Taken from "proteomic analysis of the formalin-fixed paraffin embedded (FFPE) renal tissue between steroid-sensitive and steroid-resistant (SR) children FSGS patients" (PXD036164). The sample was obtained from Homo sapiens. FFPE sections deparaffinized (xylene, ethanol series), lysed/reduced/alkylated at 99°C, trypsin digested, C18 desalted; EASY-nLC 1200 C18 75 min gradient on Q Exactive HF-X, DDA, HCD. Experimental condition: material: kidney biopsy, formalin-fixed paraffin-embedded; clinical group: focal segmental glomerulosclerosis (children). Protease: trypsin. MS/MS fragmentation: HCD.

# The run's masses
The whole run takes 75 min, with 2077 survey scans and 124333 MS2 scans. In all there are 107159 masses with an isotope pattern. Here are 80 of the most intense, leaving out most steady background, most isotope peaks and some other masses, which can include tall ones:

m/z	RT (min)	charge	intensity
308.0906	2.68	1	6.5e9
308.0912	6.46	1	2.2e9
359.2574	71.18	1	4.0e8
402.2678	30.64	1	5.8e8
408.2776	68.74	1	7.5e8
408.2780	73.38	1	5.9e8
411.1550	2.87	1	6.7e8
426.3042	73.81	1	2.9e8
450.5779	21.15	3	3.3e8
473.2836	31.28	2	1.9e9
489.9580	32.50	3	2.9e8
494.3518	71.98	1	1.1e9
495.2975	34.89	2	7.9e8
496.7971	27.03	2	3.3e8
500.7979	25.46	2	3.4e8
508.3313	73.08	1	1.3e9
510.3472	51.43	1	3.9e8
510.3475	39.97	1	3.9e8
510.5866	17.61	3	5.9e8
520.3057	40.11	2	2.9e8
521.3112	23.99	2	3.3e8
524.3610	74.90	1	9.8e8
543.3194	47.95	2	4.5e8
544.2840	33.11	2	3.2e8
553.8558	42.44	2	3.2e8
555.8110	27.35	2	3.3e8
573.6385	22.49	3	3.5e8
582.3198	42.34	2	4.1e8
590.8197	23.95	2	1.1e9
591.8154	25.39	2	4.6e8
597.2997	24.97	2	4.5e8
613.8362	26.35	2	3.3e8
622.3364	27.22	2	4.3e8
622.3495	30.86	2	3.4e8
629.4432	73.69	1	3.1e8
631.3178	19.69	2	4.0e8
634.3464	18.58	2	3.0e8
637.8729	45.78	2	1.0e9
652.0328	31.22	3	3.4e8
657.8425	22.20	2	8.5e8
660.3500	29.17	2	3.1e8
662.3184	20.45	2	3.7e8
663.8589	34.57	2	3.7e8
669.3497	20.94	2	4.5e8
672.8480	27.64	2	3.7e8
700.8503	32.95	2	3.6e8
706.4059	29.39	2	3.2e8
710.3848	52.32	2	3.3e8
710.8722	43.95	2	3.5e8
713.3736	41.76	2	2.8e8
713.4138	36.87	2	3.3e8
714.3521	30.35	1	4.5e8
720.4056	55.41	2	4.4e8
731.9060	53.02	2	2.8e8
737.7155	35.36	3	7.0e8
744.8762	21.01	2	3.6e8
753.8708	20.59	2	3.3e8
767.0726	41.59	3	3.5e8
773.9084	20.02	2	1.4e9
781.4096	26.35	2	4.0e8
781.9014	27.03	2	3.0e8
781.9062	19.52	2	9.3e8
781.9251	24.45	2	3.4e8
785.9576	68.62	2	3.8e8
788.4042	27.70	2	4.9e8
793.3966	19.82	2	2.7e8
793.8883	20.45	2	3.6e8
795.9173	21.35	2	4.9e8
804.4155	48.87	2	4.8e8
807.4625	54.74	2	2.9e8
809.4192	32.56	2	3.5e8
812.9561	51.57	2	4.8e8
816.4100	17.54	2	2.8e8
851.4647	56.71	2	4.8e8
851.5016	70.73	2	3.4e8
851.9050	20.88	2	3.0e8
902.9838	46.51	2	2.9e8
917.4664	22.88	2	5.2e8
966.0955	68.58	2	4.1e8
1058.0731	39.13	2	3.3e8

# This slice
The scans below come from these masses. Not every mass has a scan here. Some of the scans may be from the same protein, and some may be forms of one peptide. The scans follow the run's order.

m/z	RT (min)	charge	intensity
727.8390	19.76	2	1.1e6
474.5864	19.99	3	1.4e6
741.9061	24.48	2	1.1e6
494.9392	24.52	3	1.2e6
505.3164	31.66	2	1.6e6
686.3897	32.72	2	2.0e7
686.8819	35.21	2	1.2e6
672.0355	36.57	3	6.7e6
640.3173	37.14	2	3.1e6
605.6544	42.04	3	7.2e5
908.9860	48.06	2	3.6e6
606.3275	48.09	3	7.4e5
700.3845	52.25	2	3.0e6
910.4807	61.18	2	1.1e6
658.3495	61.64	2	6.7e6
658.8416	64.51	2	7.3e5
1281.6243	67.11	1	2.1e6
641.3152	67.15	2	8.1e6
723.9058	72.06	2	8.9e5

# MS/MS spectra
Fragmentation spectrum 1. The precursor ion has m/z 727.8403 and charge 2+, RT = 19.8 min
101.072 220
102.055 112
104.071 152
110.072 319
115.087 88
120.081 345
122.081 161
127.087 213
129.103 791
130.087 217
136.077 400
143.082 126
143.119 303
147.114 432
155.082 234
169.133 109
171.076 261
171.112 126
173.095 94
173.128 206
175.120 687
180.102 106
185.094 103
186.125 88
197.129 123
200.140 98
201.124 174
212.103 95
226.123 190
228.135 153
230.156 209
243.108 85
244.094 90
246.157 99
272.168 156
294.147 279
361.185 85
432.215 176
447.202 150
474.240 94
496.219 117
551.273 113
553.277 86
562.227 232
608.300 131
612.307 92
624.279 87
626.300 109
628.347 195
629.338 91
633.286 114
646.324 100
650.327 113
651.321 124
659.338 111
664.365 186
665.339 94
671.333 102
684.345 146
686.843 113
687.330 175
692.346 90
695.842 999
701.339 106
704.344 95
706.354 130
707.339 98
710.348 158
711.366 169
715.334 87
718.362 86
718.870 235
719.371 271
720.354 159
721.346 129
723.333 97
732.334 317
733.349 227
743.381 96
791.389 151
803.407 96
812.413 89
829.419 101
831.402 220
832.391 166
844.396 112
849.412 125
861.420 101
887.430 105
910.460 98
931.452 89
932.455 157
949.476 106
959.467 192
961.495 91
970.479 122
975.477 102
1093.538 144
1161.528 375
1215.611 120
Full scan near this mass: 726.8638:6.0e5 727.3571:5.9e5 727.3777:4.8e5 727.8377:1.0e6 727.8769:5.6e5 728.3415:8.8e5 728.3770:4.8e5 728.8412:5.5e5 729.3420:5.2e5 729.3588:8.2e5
What it could be: {"(fo)-RFDDAVVQSDM(ox)K": "80%"}
Marked peaks: {"Q immonium": 101.072, "F immonium": 120.081, "y1-18": 129.103, "y1-17": 130.087, "y1": 147.114, "y2": 294.147, "b3": 447.202, "y9-17^2": 496.219, "b4": 562.227, "y6-64": 659.338, "p-64^2": 695.842, "a6": 704.344, "y6": 723.333, "b6": 732.334, "a7": 803.407, "b7": 831.402, "b8": 959.467, "b10": 1161.528}

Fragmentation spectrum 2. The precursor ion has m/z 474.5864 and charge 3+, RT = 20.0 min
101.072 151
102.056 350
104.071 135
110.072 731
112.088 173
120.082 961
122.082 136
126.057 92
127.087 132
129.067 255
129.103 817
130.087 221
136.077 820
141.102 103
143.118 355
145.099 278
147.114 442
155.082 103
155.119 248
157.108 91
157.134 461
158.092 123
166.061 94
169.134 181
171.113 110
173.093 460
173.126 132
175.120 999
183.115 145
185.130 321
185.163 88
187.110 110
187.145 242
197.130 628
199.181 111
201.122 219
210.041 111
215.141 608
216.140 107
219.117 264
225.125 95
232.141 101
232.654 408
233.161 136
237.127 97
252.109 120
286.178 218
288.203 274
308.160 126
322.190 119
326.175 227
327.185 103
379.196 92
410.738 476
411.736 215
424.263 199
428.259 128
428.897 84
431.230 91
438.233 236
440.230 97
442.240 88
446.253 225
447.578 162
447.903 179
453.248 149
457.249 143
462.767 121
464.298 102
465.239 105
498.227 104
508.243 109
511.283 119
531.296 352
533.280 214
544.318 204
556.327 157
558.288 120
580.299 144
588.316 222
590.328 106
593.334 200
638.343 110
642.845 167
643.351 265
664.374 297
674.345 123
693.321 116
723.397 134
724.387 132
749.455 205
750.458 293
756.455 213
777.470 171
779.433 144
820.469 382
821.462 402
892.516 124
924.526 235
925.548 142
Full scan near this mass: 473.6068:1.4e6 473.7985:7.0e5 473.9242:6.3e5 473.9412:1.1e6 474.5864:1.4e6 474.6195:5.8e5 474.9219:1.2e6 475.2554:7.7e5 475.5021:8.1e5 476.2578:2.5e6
What it could be: {"M(ox)VNHFIAEFK(me)R": "85%"}
Marked peaks: {"E immonium": 102.056, "H immonium": 110.072, "F immonium": 120.082, "y1-18": 157.108, "y1-17": 158.092, "y1": 175.120, "a2": 219.117, "y3^2": 232.654, "p-64^3": 453.248, "y7^2": 462.767, "y3": 464.298, "y8^2": 531.296, "y9^2": 588.316, "y4": 593.334, "y5": 664.374, "y6": 777.470, "y7": 924.526}

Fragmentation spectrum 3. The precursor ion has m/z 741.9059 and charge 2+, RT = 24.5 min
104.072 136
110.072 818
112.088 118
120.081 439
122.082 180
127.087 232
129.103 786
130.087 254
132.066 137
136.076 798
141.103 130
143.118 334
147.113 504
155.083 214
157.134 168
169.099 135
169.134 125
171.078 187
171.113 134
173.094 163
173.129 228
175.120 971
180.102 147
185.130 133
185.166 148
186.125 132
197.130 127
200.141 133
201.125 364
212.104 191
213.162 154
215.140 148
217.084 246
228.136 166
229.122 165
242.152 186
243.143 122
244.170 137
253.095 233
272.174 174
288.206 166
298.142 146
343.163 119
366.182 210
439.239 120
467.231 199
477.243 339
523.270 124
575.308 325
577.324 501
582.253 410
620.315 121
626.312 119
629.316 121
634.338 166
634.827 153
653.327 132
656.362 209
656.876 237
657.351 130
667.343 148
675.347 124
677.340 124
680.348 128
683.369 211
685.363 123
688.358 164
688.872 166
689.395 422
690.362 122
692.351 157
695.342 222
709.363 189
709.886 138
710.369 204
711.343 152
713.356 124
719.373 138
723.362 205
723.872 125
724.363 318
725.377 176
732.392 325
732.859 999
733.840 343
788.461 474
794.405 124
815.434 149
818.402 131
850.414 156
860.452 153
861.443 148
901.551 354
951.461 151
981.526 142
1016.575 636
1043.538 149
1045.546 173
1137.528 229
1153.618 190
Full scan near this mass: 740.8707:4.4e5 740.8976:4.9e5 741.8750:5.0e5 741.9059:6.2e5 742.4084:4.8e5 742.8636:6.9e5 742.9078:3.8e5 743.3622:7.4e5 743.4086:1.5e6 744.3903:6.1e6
What it could be: {"SQ(deam)IHDIVLVGGSTR": "98%"}
Marked peaks: {"H immonium": 110.072, "R-17 immonium": 112.088, "y1": 175.120, "b2": 217.084, "b4": 467.231, "y5": 477.243, "y11^2": 577.324, "b5": 582.253, "a6": 667.343, "y7": 689.395, "b6": 695.342, "y8": 788.461, "b7": 794.405, "y9": 901.551, "y10": 1016.575, "y11": 1153.618}

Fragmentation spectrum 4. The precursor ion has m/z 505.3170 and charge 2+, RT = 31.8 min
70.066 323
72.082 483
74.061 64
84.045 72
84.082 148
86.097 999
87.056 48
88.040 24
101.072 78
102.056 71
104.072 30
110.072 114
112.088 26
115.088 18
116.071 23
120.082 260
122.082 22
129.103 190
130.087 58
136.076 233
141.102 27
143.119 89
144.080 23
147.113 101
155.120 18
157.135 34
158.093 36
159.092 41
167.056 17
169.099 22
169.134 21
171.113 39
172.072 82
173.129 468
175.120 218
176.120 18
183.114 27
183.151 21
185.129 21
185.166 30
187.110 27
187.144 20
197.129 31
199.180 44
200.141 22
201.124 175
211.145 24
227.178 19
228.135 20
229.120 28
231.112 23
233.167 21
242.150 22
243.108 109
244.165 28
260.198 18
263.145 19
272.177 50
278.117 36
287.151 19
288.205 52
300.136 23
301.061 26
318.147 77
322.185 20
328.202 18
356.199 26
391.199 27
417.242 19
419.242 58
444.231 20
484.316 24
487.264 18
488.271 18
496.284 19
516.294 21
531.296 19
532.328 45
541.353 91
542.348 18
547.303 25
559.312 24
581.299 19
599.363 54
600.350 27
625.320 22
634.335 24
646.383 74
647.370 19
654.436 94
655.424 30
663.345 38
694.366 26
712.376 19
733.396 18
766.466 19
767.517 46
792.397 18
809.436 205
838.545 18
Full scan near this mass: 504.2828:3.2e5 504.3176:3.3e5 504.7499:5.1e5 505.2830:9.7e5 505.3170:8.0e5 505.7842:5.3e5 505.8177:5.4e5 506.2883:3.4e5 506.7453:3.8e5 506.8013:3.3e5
What it could be: {"(cam)-GGAILGPLVR": "45%"}
Marked peaks: {"P immonium": 70.066, "V immonium": 72.082, "L/I immonium": 86.097, "a1": 87.056, "R-17 immonium": 112.088, "a2": 144.080, "y1-17": 158.093, "b2": 172.072, "y1": 175.120, "int GAI": 242.150, "b3": 243.108, "a4": 328.202, "b4": 356.199, "y4": 484.316, "y5": 541.353, "y6": 654.436, "y7": 767.517, "y8": 838.545}

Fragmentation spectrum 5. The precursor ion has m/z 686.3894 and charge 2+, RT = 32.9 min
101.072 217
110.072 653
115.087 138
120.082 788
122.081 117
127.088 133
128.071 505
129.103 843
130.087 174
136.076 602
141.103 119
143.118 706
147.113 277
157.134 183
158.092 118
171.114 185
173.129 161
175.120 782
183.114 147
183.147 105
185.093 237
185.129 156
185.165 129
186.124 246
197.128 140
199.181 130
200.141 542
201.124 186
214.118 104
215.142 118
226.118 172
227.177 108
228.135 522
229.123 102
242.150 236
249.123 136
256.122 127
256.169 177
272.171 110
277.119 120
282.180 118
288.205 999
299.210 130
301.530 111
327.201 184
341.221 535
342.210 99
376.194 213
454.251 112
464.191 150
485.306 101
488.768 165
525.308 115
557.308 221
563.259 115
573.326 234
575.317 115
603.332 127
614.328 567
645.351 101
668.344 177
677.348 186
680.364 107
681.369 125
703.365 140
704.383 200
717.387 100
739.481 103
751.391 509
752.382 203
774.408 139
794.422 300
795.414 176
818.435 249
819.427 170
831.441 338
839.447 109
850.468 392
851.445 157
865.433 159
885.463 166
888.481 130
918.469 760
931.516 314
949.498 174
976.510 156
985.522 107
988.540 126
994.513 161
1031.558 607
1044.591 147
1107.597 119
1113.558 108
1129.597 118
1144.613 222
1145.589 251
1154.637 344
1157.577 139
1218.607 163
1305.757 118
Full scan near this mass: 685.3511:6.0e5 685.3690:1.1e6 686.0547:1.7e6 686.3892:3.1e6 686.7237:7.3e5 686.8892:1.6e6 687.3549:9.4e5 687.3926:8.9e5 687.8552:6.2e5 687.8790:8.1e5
What it could be: {"NLLLSGAQLEASR": "99%"}
Marked peaks: {"Q immonium": 101.072, "y1-17": 158.092, "y1": 175.120, "a2": 200.141, "b2": 228.135, "b3": 341.221, "y5-18": 557.308, "y5": 575.317, "y6": 703.365, "y7": 774.408, "y8": 831.441, "y9": 918.469, "y10": 1031.558, "y11": 1144.613}

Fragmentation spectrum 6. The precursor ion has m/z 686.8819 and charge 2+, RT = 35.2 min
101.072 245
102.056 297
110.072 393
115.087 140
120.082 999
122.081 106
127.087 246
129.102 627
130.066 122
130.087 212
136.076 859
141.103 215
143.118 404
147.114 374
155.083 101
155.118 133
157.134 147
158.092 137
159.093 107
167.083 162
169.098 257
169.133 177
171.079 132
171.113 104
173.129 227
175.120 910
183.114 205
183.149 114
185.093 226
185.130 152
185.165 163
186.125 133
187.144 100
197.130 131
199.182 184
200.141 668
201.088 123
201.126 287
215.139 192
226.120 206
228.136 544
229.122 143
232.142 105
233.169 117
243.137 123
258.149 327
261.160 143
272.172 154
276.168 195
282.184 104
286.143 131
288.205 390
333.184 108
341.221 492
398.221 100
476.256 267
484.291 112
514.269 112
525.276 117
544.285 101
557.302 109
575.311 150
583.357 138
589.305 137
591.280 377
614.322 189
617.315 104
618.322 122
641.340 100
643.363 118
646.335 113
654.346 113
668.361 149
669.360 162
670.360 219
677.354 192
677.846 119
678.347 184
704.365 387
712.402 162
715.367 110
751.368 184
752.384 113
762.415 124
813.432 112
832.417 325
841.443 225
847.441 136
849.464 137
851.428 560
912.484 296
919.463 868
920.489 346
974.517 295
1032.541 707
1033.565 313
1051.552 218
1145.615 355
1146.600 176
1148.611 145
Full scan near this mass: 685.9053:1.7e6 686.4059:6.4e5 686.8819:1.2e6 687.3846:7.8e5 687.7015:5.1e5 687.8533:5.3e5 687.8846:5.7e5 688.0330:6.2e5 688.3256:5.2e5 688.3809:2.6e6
Relative to scan 5, the neutral mass is about 0.98 Da heavier. Shared peaks include that scan's b2, b3, y1 and y5. Moved by the same mass: that scan's y6 to 704.365, y8 to 832.417, y9 to 919.463, y10 to 1032.541, y11 to 1145.615.
What it could be: {"NLLLSGAQ(deam)LEASR": "99%"}
Marked peaks: {"E immonium": 102.056, "y1-17": 158.092, "y1": 175.120, "a2": 200.141, "b2": 228.136, "y3": 333.184, "b3": 341.221, "y5-18": 557.302, "y5": 575.311, "y6": 704.365, "y8": 832.417, "y9": 919.463, "y10": 1032.541, "y11": 1145.615}

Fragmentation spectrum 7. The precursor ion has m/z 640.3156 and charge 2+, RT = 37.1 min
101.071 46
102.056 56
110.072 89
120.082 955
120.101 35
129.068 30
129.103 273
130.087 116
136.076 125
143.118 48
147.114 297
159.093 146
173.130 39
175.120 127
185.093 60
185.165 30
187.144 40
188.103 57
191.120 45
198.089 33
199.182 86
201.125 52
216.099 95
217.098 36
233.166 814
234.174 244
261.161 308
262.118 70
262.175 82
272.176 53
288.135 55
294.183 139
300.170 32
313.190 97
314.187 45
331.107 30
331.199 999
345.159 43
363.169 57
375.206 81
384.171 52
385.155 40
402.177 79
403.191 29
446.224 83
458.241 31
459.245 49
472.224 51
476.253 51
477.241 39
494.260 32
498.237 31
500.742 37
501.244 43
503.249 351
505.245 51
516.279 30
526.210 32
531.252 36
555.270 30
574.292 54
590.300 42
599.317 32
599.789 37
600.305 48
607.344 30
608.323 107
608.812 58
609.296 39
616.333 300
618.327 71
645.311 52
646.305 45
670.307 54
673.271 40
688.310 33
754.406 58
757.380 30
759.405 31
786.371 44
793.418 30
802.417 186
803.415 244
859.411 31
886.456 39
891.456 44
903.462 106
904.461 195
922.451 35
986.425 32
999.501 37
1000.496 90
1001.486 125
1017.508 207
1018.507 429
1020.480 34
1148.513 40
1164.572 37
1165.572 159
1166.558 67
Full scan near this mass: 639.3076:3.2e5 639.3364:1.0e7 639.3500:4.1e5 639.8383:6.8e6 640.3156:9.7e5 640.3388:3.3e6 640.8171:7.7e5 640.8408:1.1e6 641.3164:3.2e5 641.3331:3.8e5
What it could be: {"(fo)-M(ox)VNHFIAEFK": "35%"}
Marked peaks: {"E immonium": 102.056, "H immonium": 110.072, "F immonium": 120.082, "y1-18": 129.103, "y1-17": 130.087, "y1": 147.114, "y2": 294.183, "y4-18": 476.253, "y4-17": 477.241, "y4": 494.260, "b4": 526.210, "y5": 607.344, "b5": 673.271, "y6": 754.406, "b6": 786.371, "y7": 891.456, "b8": 986.425}

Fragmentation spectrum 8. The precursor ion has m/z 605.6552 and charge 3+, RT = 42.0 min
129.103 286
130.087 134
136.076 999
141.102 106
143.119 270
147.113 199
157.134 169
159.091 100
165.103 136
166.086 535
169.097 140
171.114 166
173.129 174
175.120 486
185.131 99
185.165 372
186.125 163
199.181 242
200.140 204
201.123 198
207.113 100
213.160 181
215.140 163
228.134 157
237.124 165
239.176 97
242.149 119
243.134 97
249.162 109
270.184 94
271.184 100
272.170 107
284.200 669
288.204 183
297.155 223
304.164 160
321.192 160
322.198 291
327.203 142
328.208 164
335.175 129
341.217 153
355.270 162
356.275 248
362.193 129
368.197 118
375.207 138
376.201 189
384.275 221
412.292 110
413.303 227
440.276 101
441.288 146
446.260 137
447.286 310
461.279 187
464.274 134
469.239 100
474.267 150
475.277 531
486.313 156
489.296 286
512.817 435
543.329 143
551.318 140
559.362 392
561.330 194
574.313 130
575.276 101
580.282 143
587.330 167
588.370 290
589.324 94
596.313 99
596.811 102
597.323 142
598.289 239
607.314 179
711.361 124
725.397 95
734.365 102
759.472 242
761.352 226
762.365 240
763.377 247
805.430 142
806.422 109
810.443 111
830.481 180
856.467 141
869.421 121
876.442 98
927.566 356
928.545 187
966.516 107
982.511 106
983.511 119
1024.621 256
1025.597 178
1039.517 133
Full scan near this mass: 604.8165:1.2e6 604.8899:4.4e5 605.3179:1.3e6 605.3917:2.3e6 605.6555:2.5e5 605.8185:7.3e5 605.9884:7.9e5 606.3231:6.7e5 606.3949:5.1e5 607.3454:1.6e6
What it could be: {"EELSM(ox)GQPPASLGTLLR": "90%"}
Marked peaks: {"y1": 175.120, "y2": 288.204, "y6-17^2": 328.208, "y10^2": 512.817, "y5": 559.362, "y7": 759.472, "y9": 927.566, "y10": 1024.621}

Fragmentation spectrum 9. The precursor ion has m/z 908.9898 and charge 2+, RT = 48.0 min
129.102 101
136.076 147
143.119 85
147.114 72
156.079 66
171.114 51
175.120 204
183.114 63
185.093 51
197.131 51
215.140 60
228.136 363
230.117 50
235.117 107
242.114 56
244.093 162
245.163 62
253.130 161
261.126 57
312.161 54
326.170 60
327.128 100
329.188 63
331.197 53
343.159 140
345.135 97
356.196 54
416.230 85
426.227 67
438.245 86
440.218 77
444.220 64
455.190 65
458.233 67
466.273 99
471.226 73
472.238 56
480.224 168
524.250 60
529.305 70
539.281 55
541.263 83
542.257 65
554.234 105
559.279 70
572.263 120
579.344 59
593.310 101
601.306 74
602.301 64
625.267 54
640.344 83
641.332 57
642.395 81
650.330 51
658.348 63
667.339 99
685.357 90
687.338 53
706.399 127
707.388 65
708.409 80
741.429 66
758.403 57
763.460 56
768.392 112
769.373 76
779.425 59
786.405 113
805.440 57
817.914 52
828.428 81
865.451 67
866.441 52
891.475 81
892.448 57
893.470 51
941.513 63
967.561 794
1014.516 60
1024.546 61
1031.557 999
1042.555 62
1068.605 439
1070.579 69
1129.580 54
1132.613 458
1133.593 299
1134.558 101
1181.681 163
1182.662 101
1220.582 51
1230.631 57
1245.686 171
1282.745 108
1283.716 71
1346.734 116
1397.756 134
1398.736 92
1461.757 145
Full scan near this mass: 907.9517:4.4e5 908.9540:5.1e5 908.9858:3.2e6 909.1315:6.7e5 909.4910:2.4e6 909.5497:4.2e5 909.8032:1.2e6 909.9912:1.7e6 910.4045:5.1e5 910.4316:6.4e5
What it could be: {"GAVQDTLTPEVLLSAM(ox)R": "99%"}
Marked peaks: {"y1": 175.120, "b3": 228.136, "int PEV": 326.170, "b4": 356.196, "y4-64": 416.230, "b5": 471.226, "y4": 480.224, "b6": 572.263, "y5": 593.310, "y6-64": 642.395, "b7-18": 667.339, "b7": 685.357, "y6": 706.399, "b8-18": 768.392, "b8-17": 769.373, "b8": 786.405, "b9-18": 865.451, "b9-17": 866.441, "y9-64": 967.561, "y9-17": 1014.516, "y9": 1031.557, "y10-64": 1068.605, "y10": 1132.613, "y11": 1245.686, "y12-64": 1282.745, "y12": 1346.734, "y13": 1461.757}

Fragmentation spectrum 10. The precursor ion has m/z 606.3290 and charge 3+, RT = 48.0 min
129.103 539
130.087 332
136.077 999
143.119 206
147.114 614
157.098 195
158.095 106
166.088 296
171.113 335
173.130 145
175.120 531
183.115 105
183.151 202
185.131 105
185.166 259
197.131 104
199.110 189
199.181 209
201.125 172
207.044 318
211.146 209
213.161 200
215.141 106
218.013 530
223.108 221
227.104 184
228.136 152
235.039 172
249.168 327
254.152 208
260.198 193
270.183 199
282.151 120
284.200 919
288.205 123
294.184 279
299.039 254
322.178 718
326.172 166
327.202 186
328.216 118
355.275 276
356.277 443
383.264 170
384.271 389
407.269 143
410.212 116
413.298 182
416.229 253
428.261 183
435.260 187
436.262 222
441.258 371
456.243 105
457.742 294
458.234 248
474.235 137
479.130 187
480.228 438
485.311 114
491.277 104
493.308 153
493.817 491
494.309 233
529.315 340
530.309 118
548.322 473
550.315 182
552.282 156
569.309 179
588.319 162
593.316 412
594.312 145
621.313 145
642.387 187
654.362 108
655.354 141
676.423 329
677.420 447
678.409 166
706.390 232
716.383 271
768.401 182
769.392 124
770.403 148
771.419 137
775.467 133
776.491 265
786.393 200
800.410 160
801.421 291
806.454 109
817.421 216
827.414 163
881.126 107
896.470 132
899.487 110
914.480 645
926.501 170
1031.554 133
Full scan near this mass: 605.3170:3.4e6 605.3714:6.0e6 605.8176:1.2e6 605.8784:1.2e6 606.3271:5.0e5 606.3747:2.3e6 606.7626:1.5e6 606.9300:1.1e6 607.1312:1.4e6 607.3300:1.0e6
Same neutral mass as scan 9, at another charge and at about the same time. Shared peaks include scan 9's b3, b8, y1, y4, y5, y6 and y9.
What it could be: {"GAVQDTLTPEVLLSAM(ox)R": "90%"}
Marked peaks: {"y1-17": 158.095, "y1": 175.120, "b3": 228.136, "y4-64": 416.229, "y4": 480.228, "y5-64": 529.315, "y5": 593.316, "y6": 706.390, "b8-18": 768.401, "b8": 786.393, "y9": 1031.554}

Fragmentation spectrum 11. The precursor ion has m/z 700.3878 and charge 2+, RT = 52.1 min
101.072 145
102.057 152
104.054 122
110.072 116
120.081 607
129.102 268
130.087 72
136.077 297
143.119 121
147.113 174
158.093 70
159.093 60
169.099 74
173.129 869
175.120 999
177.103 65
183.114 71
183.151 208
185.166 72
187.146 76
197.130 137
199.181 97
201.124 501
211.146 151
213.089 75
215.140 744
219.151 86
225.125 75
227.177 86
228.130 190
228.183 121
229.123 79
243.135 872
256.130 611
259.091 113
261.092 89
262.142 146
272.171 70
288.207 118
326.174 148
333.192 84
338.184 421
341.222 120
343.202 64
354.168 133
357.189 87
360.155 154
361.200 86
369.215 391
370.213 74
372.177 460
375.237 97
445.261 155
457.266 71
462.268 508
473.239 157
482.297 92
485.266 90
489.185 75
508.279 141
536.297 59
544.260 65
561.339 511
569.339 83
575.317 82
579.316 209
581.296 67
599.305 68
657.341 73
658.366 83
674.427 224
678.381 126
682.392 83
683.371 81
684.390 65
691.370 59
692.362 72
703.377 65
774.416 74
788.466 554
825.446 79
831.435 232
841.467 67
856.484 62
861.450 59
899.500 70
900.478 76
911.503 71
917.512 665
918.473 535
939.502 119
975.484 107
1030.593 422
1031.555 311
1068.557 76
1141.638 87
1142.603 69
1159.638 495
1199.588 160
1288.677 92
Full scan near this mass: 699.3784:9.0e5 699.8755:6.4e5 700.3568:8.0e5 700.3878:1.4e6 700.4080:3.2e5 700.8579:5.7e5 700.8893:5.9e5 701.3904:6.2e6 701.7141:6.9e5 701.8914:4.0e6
Compared with scan 5, this peptide measures about 28.00 Da heavier. Shared peaks include scan 5's y1, y5, y6, y7, y8, y9 and y10. Moved by the same mass: scan 5's b2 to 256.130, b3 to 369.215.
What it could be: {"(fo)-NLLLSGAQLEASR": "85%"}
Marked peaks: {"Q immonium": 101.072, "E immonium": 102.057, "y1-17": 158.093, "y1": 175.120, "b2": 256.130, "y3": 333.192, "a3": 341.222, "b3": 369.215, "int GAQL": 370.213, "b4": 482.297, "b5": 569.339, "y5": 575.317, "p-18^2": 691.370, "y6": 703.377, "y7": 774.416, "b8": 825.446, "y8": 831.435, "y9": 918.473, "y10": 1031.555}

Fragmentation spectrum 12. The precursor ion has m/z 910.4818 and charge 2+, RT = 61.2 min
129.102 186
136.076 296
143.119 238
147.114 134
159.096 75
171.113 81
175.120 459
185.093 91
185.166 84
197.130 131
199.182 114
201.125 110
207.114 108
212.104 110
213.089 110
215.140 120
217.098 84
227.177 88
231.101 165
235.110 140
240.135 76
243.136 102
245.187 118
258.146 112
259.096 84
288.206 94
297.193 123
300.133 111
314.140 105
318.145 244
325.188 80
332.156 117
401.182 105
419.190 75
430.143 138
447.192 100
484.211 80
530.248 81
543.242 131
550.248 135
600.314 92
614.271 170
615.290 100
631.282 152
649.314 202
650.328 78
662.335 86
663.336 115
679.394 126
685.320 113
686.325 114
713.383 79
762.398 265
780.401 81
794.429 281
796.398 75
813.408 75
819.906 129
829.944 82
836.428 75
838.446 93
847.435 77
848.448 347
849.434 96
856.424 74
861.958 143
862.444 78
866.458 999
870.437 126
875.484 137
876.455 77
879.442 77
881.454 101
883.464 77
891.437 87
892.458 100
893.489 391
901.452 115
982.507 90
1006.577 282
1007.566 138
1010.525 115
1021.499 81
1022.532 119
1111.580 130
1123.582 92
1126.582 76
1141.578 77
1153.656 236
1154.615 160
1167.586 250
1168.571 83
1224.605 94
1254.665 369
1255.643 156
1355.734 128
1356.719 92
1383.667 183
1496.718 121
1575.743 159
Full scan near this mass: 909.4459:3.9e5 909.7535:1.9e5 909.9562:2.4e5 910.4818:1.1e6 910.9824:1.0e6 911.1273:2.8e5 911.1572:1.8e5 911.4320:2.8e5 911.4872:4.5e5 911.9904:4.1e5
What it could be: {"FSTETTFLVDK(me)YEIL": "65%", "FSTETTFLVDKYE(me)IL": "20%"}
The site of the modification is ambiguous.
Marked peaks (top candidate): {"Y immonium": 136.076, "a2": 207.114, "b2-18": 217.098, "b2": 235.110, "y2": 245.187, "b3-18": 318.145, "b4-18": 447.192, "int DK(me)YE": 550.248, "y5": 679.394, "y6": 794.429, "b14-17^2": 836.428, "y7-18": 875.484, "y7-17": 876.455, "y7": 893.489, "p-18^2": 901.452, "y8": 1006.577, "y9": 1153.656, "y11": 1355.734, "b13": 1575.743}

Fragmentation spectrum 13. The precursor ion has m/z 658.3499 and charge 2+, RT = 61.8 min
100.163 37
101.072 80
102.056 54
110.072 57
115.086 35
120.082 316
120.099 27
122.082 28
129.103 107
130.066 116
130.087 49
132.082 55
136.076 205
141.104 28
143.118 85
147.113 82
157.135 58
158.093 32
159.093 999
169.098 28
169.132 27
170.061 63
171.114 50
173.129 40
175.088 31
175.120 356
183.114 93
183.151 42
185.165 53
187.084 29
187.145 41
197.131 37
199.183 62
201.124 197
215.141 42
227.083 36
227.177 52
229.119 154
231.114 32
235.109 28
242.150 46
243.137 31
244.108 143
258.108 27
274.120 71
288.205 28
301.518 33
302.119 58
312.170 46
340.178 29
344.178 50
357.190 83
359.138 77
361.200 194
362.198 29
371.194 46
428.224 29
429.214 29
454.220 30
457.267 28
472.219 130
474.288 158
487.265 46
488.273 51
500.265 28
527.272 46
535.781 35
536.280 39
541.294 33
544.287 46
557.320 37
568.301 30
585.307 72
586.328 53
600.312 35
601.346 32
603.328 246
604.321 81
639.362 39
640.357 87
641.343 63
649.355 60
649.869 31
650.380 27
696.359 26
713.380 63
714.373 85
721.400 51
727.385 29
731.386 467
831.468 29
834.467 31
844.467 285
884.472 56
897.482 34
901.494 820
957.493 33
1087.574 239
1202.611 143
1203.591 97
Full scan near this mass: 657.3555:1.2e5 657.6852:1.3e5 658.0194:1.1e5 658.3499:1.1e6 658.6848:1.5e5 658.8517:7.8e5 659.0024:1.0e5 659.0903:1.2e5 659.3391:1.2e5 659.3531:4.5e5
What it could be: {"LDWGLQELWR": "99%"}
Marked peaks: {"Q immonium": 101.072, "E immonium": 102.056, "int GL-28": 143.118, "y1-17": 158.093, "W immonium": 159.093, "int GL": 171.114, "y1": 175.120, "a2": 201.124, "int EL-28": 215.141, "b2": 229.119, "int LQ": 242.150, "int EL": 243.137, "int WG": 244.108, "int QE": 258.108, "y5-18^2": 357.190, "int DWG": 359.138, "y2": 361.200, "int LQE": 371.194, "int ELW": 429.214, "b4": 472.219, "y3": 474.288, "y8-17^2": 535.781, "y8-17^2 isotope": 536.280, "y8^2": 544.287, "b5": 585.307, "y4": 603.328, "y5-18": 713.380, "y5": 731.386, "y6": 844.467, "y7-17": 884.472, "y7": 901.494, "y8": 1087.574, "y9": 1202.611}

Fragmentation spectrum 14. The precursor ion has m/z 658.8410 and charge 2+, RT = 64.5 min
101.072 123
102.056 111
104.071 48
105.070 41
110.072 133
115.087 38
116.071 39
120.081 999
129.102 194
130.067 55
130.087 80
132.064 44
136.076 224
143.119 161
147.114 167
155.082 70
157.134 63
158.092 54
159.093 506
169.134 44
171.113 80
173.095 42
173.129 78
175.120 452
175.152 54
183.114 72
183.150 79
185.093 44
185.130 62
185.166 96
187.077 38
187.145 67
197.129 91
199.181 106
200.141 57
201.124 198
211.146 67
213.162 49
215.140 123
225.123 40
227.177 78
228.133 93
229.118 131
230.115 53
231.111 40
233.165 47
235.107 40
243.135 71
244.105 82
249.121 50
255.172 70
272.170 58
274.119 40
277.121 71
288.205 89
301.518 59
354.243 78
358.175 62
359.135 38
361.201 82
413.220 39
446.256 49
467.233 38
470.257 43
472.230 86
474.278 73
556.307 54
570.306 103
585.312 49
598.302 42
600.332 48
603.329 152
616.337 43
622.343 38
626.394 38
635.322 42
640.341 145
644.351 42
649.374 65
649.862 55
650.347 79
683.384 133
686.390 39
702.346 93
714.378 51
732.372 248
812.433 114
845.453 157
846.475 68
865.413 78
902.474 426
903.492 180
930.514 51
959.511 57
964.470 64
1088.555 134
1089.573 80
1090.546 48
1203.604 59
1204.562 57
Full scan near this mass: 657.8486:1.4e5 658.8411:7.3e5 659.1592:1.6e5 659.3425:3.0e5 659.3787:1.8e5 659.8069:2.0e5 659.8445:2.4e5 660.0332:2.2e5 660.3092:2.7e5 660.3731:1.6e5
Compared with scan 13, this peptide measures about 0.98 Da heavier. Shared peaks include that scan's b2, b5, y1, y2, y3 and y4. Moved by the same mass: that scan's y5 to 732.372, y6 to 845.453, y7 to 902.474, y8 to 1088.555.
What it could be: {"LDWGLQ(deam)ELWR": "99%"}
Marked peaks: {"E immonium": 102.056, "y1-17": 158.092, "W immonium": 159.093, "y1": 175.120, "a2": 201.124, "b2": 229.118, "y5-17^2": 358.175, "int DWG": 359.135, "y2": 361.201, "y3": 474.278, "b5": 585.312, "y4": 603.329, "y5": 732.372, "y6": 845.453, "y7": 902.474, "y8": 1088.555}

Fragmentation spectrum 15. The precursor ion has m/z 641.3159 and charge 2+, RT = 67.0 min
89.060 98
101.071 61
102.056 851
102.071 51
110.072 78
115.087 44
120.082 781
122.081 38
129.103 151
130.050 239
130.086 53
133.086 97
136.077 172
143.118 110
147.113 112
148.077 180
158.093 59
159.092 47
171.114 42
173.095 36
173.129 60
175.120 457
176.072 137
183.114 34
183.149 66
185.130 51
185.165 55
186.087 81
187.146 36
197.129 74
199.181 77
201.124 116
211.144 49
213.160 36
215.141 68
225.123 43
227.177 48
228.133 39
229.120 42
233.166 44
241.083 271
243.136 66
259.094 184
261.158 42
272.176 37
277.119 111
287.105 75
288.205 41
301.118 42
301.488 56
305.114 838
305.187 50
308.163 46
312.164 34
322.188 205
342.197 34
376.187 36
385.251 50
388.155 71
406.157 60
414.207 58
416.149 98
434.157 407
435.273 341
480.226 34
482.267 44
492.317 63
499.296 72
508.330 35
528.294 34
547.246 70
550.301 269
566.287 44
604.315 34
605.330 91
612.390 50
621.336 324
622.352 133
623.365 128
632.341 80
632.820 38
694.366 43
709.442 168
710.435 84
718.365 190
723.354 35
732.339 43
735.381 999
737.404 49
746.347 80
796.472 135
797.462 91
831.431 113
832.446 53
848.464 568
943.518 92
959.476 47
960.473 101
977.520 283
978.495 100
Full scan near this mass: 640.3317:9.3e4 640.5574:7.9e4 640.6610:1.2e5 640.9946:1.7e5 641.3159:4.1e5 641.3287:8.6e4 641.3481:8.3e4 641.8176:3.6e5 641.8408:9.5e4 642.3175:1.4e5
What it could be: {"(fo)-FEELNADLFR": "90%"}
Marked peaks: {"E immonium": 102.056, "F immonium": 120.082, "a1": 148.077, "y1-17": 158.093, "y1": 175.120, "b1": 176.072, "int NA": 186.087, "int DL-28": 201.124, "int EL-28": 215.141, "int EL-18": 225.123, "int LN": 228.133, "int DL": 229.120, "int EE-18": 241.083, "int EL": 243.136, "int EE": 259.094, "a2": 277.119, "b2-18": 287.105, "b2": 305.114, "y2": 322.188, "int DLF": 376.187, "a3": 406.157, "b3-18": 416.149, "b3": 434.157, "y3": 435.273, "b4": 547.246, "y4": 550.301, "y5-17": 604.315, "y5": 621.336, "y6": 735.381, "y7-17": 831.431, "y7": 848.464, "y8-17": 960.473, "y8": 977.520}

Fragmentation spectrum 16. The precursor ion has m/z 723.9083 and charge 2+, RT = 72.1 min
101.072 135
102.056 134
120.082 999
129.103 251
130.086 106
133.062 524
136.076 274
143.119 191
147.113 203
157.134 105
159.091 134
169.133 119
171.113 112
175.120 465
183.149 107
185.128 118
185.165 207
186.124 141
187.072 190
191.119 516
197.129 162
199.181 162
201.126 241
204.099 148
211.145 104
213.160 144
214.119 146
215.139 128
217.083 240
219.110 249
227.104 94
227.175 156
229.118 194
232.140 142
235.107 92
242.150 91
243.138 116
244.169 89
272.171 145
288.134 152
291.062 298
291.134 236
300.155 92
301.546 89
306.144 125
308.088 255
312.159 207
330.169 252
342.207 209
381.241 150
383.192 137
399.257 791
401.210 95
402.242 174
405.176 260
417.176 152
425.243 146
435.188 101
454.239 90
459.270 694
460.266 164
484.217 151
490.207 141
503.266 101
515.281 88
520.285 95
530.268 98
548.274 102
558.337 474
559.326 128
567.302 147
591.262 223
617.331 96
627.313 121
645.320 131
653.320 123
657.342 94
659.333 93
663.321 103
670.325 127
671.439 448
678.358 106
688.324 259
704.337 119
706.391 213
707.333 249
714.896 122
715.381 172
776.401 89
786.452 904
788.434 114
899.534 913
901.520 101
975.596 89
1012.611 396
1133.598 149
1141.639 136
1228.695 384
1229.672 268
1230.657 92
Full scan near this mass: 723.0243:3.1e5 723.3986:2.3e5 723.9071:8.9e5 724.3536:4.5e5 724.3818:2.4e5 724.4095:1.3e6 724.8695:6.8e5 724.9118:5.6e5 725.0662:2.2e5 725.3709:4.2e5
What it could be: {"AFSELLDLVGGLGR": "99%"}
Marked peaks: {"E immonium": 102.056, "F immonium": 120.082, "y1": 175.120, "a2": 191.119, "int VGG": 214.119, "b2": 219.110, "y2": 232.140, "b3-18": 288.134, "b3": 306.144, "int SEL": 330.169, "y4": 402.242, "b4-18": 417.176, "b4": 435.188, "y5": 459.270, "b5-18": 530.268, "b5": 548.274, "y6": 558.337, "p-18^2": 714.896, "p-17^2": 715.381, "y8": 786.452, "y9": 899.534, "y10": 1012.611, "y11": 1141.639, "y12": 1228.695}

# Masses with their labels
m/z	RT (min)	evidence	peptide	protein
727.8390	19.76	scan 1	(fo)-RFDDAVVQSDM(ox)K (uncertain)	HSPA8, if the peptide is right
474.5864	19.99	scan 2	M(ox)VNHFIAEFK(me)R	HSPA8
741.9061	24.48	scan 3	SQ(deam)IHDIVLVGGSTR	HSPA8
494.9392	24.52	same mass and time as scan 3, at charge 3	SQ(deam)IHDIVLVGGSTR	HSPA8
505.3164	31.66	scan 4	(cam)-GGAILGPLVR (only a guess)	SLC22A12, if the peptide is right
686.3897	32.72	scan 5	NLLLSGAQLEASR	SFXN3
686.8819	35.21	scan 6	NLLLSGAQ(deam)LEASR	SFXN3
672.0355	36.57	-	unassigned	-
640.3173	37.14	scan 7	(fo)-M(ox)VNHFIAEFK (only a guess)	HSPA8, if the peptide is right
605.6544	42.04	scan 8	EELSM(ox)GQPPASLGTLLR	SLC22A12
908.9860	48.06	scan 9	GAVQDTLTPEVLLSAM(ox)R	SLC22A12
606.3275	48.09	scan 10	GAVQDTLTPEVLLSAM(ox)R	SLC22A12
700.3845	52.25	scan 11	(fo)-NLLLSGAQLEASR	SFXN3
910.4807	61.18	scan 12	FSTETTFLVDK(me)YEIL (site uncertain)	ARCN1
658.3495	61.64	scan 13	LDWGLQELWR	SLC22A12
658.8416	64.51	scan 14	LDWGLQ(deam)ELWR	SLC22A12
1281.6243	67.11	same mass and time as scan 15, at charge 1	(fo)-FEELNADLFR	HSPA8 (or a close relative)
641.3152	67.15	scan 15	(fo)-FEELNADLFR	HSPA8 (or a close relative)
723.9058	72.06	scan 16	AFSELLDLVGGLGR	SLC22A12

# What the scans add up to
- Scans 2, 3 and 15: 3 peptides of Heat shock cognate 71 kDa protein (HSPA8, P11142). These scans cover residues 237-247, 302-311 and 329-342 of its 646 residues. 1 of the peptides could also come from a close relative. Scans 1 and 7 may belong here too.
- Scans 8, 9, 10, 13, 14 and 16: 4 peptides of Solute carrier family 22 member 12 (SLC22A12, Q96S37). These scans cover residues 2-15, 292-301 and 309-342 of its 553 residues. Scan 4 may belong here too.